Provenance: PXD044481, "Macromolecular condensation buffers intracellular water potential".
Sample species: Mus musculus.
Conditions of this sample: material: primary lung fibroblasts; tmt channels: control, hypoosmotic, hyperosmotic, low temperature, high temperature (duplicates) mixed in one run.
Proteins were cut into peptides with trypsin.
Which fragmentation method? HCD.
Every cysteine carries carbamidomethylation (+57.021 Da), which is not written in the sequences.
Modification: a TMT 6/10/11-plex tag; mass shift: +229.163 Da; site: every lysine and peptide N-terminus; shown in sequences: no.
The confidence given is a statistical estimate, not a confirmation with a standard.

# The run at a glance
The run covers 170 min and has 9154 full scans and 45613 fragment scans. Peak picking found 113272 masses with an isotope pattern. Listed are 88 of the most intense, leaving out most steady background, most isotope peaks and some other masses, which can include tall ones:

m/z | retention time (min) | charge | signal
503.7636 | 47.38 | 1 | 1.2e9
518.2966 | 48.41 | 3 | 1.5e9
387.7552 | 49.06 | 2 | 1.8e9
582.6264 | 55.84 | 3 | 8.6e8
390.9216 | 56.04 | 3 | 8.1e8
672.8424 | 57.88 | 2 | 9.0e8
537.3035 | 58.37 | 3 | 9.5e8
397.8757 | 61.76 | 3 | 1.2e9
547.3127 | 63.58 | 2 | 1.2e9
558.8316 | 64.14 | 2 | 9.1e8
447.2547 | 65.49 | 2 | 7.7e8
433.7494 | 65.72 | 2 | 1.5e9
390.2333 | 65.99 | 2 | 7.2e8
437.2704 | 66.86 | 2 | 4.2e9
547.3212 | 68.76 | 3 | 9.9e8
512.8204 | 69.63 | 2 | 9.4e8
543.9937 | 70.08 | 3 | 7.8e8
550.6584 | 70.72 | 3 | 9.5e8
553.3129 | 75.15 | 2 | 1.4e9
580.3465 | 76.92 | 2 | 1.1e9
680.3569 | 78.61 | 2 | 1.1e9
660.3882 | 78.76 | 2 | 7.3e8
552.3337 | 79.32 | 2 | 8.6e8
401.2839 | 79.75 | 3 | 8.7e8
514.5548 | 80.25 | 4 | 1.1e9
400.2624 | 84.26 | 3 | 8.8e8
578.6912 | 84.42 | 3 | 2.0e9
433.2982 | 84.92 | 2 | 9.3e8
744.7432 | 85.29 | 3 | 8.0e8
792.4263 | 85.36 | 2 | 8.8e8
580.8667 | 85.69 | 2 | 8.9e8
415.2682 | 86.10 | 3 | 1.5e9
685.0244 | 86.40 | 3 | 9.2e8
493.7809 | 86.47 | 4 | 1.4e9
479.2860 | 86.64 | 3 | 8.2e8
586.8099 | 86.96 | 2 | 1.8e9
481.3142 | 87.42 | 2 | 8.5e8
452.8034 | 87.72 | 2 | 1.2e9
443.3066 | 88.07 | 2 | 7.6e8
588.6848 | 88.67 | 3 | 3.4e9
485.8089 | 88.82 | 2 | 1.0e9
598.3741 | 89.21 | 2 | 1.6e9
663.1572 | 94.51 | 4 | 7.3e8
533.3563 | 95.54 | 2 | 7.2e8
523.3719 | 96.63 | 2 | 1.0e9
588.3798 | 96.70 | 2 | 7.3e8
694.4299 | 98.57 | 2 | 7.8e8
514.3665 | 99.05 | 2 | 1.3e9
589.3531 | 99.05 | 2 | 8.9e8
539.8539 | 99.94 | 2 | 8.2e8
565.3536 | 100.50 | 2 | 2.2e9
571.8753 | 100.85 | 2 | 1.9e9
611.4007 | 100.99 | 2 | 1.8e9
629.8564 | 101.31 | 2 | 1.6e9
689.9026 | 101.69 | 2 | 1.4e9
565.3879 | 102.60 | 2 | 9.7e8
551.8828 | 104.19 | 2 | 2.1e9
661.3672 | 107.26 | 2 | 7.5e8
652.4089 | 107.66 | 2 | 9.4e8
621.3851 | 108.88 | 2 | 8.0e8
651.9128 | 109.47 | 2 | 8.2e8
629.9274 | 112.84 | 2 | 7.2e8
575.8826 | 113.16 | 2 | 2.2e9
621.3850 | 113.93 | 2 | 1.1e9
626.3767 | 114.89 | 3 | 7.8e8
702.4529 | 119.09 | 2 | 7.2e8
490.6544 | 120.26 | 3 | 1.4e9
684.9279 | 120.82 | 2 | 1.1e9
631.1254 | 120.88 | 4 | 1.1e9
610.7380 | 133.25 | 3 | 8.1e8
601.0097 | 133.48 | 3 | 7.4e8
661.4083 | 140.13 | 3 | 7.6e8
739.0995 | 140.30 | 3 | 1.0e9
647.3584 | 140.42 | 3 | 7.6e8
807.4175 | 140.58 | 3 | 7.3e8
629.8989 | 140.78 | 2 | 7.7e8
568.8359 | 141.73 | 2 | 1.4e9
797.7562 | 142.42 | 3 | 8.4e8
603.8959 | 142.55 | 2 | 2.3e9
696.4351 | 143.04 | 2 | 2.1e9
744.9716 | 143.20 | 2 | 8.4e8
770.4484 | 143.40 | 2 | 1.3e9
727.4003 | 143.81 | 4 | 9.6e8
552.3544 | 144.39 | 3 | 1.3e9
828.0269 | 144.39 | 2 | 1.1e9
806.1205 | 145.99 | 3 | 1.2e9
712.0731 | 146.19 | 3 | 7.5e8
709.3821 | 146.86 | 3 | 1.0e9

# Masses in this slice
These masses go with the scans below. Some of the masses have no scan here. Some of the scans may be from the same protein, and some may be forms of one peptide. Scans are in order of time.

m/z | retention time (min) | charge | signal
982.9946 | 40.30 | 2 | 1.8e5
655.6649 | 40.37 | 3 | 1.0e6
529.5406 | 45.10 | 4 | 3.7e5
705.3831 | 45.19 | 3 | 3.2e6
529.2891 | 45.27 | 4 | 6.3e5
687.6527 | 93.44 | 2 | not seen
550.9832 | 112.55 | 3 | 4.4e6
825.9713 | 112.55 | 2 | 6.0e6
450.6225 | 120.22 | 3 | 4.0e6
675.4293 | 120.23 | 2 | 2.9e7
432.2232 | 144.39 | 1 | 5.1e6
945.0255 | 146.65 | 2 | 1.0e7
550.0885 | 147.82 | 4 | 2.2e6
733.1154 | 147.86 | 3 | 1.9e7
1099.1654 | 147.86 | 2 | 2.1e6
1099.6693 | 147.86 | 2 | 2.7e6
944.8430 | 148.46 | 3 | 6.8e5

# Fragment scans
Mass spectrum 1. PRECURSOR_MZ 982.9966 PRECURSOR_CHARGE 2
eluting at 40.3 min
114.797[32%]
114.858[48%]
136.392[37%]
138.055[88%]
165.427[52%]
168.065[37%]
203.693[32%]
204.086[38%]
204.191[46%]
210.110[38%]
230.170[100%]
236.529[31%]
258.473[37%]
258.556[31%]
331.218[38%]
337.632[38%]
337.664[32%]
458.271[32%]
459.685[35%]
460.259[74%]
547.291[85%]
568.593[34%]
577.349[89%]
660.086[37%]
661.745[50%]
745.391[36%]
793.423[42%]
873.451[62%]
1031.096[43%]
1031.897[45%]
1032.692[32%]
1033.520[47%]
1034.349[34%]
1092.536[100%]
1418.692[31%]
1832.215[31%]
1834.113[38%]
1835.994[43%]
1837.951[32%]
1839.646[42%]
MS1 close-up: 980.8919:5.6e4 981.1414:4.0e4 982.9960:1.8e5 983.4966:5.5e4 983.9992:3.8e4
Proposed peptides:
1) TESPTQPSDTDKNS (0.99)
Protein: U3 small nucleolar RNA-associated protein 15 homolog (Utp15, Q8C7V3)
Labelled peaks:
230.170: whole tag
1092.536: y8
577.349: y3
547.291: b3
460.259: b2
873.451: b6
793.423: y5
331.218: b1
745.391: b5
1418.692: y11

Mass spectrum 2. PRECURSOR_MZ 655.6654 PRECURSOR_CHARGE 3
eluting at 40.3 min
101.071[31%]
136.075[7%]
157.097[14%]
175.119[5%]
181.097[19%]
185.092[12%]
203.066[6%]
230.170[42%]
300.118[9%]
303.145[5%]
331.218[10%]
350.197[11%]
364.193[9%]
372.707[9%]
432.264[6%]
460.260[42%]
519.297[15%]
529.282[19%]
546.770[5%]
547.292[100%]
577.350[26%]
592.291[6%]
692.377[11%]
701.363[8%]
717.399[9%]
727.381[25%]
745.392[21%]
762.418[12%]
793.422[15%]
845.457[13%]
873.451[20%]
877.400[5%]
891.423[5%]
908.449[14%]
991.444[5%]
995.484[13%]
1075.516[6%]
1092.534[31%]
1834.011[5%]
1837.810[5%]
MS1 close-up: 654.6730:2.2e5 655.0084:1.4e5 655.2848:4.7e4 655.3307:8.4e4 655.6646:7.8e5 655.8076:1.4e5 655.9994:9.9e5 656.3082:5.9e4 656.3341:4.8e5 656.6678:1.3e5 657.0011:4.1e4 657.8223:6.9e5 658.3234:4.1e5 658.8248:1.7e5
The same neutral mass as scan 1, in a different charge state and at about the same time. The peaks in common include that scan's b1, b2, b3, b5, b6, y3, y5 and y8.
Proposed peptides:
1) TESPTQPSDTDKNS (0.99)
Protein: U3 small nucleolar RNA-associated protein 15 homolog (Utp15, Q8C7V3)
Labelled peaks:
547.292: b3
230.170: whole tag
460.260: b2
101.071: immonium Q
1092.534: y8
577.350: y3
727.381: b5-H2O
745.392: b5
873.451: b6
529.282: b3-H2O
519.297: a3
793.422: y5
908.449: y6
157.097: internal-SP-CO
995.484: y7
845.457: a6
185.092: internal-SP
692.377: y4
331.218: b1
300.118: internal-PSD
717.399: a5
203.066: y2-NH3
1075.516: y8-NH3
432.264: a2
546.770: y8(2+)
891.423: y6-NH3

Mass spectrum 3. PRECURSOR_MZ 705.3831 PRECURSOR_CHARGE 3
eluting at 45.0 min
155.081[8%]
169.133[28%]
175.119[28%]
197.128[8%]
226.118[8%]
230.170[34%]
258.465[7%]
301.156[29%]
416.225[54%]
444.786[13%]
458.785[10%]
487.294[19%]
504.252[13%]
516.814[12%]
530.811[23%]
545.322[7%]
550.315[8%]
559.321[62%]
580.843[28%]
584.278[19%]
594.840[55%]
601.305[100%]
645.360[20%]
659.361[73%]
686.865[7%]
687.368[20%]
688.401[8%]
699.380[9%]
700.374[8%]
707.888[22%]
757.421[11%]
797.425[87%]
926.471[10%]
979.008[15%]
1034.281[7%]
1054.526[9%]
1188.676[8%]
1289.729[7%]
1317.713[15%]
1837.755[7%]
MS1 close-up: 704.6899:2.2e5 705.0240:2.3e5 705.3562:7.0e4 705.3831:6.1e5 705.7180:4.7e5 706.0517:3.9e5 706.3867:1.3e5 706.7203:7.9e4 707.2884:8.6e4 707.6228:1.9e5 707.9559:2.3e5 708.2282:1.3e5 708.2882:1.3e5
Proposed peptides:
1) KGGGGTGSGAEPVPGASNR (0.99)
Protein: Protein unc-119 homolog A (Unc119, Q9Z2R6)
Labelled peaks:
601.305: y6
797.425: y8
659.361: b11(2+)
559.321: b9(2+)
594.840: b10(2+)
230.170: whole tag
301.156: y6(2+)
169.133: internal-PV-CO
175.119: y1
530.811: b8(2+)
707.888: b12(2+)
584.278: y6-NH3
487.294: b7(2+)
1317.713: b11
504.252: y5
757.421: b13(2+)
458.785: b6(2+)
926.471: y9
1054.526: y11
699.380: p-H2O(3+)
197.128: internal-PV
155.081: internal-PG
1188.676: b10
700.374: y7
550.315: b9-H2O(2+)
226.118: internal-PGA
1289.729: a11

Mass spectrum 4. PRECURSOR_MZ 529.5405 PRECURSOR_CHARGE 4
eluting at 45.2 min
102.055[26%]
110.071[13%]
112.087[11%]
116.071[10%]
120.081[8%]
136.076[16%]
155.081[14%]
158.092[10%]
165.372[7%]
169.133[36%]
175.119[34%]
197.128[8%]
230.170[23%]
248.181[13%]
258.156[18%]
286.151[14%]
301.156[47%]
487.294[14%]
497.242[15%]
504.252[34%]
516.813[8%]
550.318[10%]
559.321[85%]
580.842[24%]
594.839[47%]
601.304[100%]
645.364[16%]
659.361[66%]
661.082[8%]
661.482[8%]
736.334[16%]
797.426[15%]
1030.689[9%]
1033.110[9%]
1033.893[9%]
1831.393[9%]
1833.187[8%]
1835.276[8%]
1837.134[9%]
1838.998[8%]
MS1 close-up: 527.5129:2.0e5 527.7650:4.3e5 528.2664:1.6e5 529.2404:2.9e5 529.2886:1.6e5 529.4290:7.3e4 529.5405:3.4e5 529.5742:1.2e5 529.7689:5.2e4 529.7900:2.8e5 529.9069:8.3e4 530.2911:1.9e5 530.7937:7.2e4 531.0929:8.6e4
Proposed peptides:
1) KGGGGTGSGAEPVPGASNR picked at isotope +1 (0.90)
Protein: Protein unc-119 homolog A (Unc119, Q9Z2R6)
Labelled peaks:
601.304: y6
559.321: b9(2+)
659.361: b11(2+)
301.156: y6(2+)
594.839: b10(2+)
169.133: internal-PV-CO
504.252: y5
175.119: y1
102.055: immonium E
230.170: whole tag
797.426: y8
155.081: internal-PG
487.294: b7(2+)
112.087: immonium R-NH3
158.092: y1-NH3
550.318: b9-H2O(2+)
197.128: internal-PV

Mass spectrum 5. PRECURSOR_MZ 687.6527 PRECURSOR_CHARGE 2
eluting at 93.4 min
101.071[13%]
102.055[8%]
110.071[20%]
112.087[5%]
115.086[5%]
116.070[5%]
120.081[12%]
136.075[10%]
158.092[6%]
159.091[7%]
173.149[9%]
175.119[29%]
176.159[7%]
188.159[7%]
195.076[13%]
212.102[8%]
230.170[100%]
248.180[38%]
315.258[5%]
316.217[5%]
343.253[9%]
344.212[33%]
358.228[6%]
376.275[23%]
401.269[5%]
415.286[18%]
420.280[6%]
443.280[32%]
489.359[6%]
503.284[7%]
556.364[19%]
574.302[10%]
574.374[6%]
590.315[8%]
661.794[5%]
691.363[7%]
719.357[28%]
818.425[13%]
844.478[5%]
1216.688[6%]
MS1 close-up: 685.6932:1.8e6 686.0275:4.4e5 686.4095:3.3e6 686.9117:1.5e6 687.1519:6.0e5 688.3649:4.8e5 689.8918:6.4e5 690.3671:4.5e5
Proposed peptides: no peptide assigned

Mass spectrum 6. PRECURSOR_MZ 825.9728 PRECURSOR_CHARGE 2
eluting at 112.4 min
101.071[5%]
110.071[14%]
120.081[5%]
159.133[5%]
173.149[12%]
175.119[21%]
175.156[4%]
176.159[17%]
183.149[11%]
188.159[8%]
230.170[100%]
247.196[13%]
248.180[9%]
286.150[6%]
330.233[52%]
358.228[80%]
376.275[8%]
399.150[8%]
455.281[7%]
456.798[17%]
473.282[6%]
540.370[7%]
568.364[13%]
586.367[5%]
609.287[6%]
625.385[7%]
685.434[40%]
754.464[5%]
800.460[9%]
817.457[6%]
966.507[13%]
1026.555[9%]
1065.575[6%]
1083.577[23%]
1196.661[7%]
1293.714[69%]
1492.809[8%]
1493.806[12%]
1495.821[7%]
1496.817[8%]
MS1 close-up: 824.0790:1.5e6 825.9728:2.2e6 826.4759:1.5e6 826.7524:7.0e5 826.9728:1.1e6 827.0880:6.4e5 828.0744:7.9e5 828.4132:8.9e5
Proposed peptides:
1) QPIGPEDVLGLQR (0.99)
Protein: Protein unc-119 homolog A (Unc119, Q9Z2R6)
Labelled peaks:
230.170: whole tag
358.228: b1
1293.714: y12
330.233: a1
685.434: y6
1083.577: y10
175.119: y1
568.364: b3
966.507: b7
800.460: y7
1026.555: y9
399.150: internal-GPED
455.281: b2
625.385: b4
1196.661: y11
540.370: a3
473.282: y4
286.150: y2-NH3
817.457: p-NH3(2+)
609.287: internal-PIGPED
1065.575: b8
101.071: immonium Q
586.367: y5

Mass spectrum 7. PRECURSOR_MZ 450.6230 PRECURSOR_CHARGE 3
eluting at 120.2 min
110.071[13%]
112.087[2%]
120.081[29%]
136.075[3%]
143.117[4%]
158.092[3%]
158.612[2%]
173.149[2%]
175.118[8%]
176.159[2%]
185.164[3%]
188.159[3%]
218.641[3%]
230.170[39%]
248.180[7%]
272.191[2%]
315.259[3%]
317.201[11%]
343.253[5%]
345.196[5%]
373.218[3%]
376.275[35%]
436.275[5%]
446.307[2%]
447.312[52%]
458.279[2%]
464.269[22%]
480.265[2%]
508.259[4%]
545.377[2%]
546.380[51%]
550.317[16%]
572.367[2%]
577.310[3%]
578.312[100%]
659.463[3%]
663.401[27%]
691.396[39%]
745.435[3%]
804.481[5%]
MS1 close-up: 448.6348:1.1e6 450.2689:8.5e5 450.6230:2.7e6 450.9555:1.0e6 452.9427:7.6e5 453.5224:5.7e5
Proposed peptides:
1) SFNLIVAK (0.99)
Protein: Carnitine O-palmitoyltransferase 2, mitochondrial (Cpt2, P52825)
Labelled peaks:
578.312: b3
447.312: y2
546.380: y3
230.170: whole tag
691.396: b4
376.275: y1
120.081: immonium F
663.401: a4
464.269: b2
550.317: a3
317.201: b1
436.275: a2
804.481: b5
659.463: y4

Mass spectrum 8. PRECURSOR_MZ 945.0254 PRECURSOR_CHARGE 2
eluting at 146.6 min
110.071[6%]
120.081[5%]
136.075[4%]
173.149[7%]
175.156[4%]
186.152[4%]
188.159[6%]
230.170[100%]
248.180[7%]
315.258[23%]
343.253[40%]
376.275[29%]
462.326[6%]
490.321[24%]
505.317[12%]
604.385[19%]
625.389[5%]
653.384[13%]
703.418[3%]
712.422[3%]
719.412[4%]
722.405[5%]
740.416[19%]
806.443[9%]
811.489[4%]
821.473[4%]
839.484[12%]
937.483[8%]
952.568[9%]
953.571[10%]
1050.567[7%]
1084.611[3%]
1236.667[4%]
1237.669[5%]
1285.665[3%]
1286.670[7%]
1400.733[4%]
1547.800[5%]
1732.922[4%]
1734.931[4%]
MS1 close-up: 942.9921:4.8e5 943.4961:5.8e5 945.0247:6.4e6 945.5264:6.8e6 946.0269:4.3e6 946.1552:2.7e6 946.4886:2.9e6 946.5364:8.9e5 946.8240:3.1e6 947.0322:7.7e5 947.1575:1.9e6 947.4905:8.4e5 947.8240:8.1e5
Proposed peptides:
1) LFYSVLMSDVEK (0.99)
Protein: NADP-dependent malic enzyme (Me1, P06801)
Labelled peaks:
230.170: whole tag
343.253: b1
376.275: y1
490.321: b2
315.258: a1
604.385: y3
740.416: b4
653.384: b3
839.484: b5
505.317: y2
953.571: b6 M+1
952.568: b6
806.443: y5
937.483: y6
1050.567: y7
462.326: a2
120.081: immonium F
625.389: a3
1237.669: y9 M+1
722.405: b4-H2O
811.489: a5
821.473: b5-H2O
719.412: y4
136.075: immonium Y
1236.667: y9
1285.665: b9
712.422: a4

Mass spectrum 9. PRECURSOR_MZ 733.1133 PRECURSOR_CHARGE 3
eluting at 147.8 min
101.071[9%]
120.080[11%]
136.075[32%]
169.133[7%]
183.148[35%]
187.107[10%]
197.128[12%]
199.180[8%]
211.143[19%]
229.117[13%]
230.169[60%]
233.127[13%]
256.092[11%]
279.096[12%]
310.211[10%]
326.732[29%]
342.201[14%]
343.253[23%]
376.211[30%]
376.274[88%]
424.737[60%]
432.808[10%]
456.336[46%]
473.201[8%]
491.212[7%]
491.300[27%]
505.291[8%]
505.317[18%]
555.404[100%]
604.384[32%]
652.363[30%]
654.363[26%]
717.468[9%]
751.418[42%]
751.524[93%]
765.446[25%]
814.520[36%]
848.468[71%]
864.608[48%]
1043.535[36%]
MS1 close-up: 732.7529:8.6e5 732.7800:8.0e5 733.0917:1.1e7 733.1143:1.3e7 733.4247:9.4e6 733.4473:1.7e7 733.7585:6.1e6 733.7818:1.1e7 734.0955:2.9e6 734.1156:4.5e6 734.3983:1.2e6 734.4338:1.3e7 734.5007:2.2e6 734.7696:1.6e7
Proposed peptides:
1) LIVPVLLDASVPPYDK (0.99)
Protein: Syntaxin-binding protein 2 (Stxbp2, Q64324)
Labelled peaks:
555.404: b3
751.524: b5
376.274: y1
848.468: y5
230.169: whole tag
424.737: y5(2+)
864.608: b6
456.336: b2
751.418: y4
136.075: immonium Y
376.211: y4(2+)
491.300: y2
654.363: y3
343.253: b1
342.201: internal-LLD
229.117: internal-LD
279.096: internal-YD
197.128: internal-VP
310.211: internal-IVP
187.107: internal-SV
473.201: internal-PPYD
169.133: internal-VP-CO

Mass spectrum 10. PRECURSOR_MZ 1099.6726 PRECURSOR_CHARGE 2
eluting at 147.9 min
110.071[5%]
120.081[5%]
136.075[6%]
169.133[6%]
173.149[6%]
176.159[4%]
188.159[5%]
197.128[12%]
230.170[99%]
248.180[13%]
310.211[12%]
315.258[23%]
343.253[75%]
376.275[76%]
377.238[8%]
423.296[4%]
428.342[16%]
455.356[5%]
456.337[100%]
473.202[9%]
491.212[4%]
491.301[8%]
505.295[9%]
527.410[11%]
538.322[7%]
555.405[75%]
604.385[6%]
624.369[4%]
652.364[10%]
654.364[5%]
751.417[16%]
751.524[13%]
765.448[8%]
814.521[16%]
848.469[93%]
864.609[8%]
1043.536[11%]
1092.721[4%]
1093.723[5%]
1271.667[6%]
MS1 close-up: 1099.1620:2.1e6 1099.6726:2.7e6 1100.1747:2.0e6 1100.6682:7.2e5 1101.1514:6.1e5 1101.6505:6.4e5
Proposed peptides:
1) LIVPVLLDASVPPYDK picked at isotope +1 (0.90)
Protein: Syntaxin-binding protein 2 (Stxbp2, Q64324)
Labelled peaks:
456.337: b2
230.170: whole tag
848.469: y5
376.275: y1
555.405: b3
343.253: b1
315.258: a1
751.417: y4
428.342: a2
751.524: b5
197.128: internal-VP
310.211: internal-IVP
527.410: a3
473.202: internal-PPYD
864.609: b6
491.301: y2
538.322: internal-PVLLD
169.133: internal-VP-CO
136.075: immonium Y
654.364: y3
1093.723: b8 M+1
1092.721: b8
423.296: internal-PVLL

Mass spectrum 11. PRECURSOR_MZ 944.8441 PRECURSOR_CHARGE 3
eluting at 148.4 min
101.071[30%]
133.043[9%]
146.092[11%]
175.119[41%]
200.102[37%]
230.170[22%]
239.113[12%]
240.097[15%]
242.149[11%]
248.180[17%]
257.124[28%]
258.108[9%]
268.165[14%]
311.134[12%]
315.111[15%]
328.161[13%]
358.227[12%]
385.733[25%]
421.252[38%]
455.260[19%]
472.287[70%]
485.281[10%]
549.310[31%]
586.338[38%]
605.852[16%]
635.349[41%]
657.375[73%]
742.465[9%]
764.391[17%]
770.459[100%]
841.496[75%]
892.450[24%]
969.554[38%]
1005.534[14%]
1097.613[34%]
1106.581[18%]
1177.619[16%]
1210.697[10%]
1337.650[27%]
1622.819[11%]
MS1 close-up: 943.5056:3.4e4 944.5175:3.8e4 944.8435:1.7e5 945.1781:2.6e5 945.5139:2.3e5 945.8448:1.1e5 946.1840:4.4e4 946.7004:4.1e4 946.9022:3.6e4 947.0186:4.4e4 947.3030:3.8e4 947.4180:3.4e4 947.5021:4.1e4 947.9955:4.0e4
Proposed peptides:
1) QLDALAQQIATLCATLQEYPSIR (0.99)
Protein: Syntaxin-binding protein 2 (Stxbp2, Q64324)
Labelled peaks:
770.459: b5
841.496: b6
657.375: b4
472.287: y4
635.349: y5
175.119: y1
586.338: b3
969.554: b7
200.102: internal-AQ
1097.613: b8
101.071: immonium Q
257.124: internal-QQ
1337.650: y11
892.450: y7
230.170: whole tag
455.260: y4-NH3
1106.581: y9
764.391: y6
1177.619: y10
240.097: internal-QE-H2O
1005.534: y8
328.161: internal-AQQ
358.227: b1
1622.819: y14
242.149: internal-QI
1210.697: b9
133.043: immonium C(cam)
258.108: internal-QE
742.465: a5

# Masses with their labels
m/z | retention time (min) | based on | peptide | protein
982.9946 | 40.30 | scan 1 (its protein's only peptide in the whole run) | TESPTQPSDTDKNS | Utp15 (rests on one peptide)
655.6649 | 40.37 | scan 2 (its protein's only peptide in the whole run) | TESPTQPSDTDKNS | Utp15 (rests on one peptide)
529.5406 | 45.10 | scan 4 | KGGGGTGSGAEPVPGASNR picked at isotope +1 | Unc119
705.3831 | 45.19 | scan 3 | KGGGGTGSGAEPVPGASNR | Unc119
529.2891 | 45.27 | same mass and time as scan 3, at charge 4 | KGGGGTGSGAEPVPGASNR | Unc119
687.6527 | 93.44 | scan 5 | unknown | -
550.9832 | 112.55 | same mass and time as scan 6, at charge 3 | QPIGPEDVLGLQR | Unc119
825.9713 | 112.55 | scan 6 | QPIGPEDVLGLQR | Unc119
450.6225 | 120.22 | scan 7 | SFNLIVAK | Cpt2
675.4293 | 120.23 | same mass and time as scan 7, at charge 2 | SFNLIVAK | Cpt2
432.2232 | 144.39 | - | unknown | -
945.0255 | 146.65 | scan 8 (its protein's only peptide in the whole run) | LFYSVLMSDVEK | Me1 (rests on one peptide)
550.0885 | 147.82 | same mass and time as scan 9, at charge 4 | LIVPVLLDASVPPYDK | Stxbp2
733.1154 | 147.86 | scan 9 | LIVPVLLDASVPPYDK | Stxbp2
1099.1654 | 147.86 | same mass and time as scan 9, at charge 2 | LIVPVLLDASVPPYDK | Stxbp2
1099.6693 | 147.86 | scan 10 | LIVPVLLDASVPPYDK picked at isotope +1 | Stxbp2
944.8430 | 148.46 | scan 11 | QLDALAQQIATLCATLQEYPSIR | Stxbp2

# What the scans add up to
- Scans 3, 4 and 6: 2 peptides of Protein unc-119 homolog A (Unc119, Q9Z2R6). These scans cover residues 5-23 and 58-70 of its 240 residues.
- Scans 9, 10 and 11: 2 peptides of Syntaxin-binding protein 2 (Stxbp2, Q64324). These scans cover residues 168-190 and 388-403 of its 593 residues.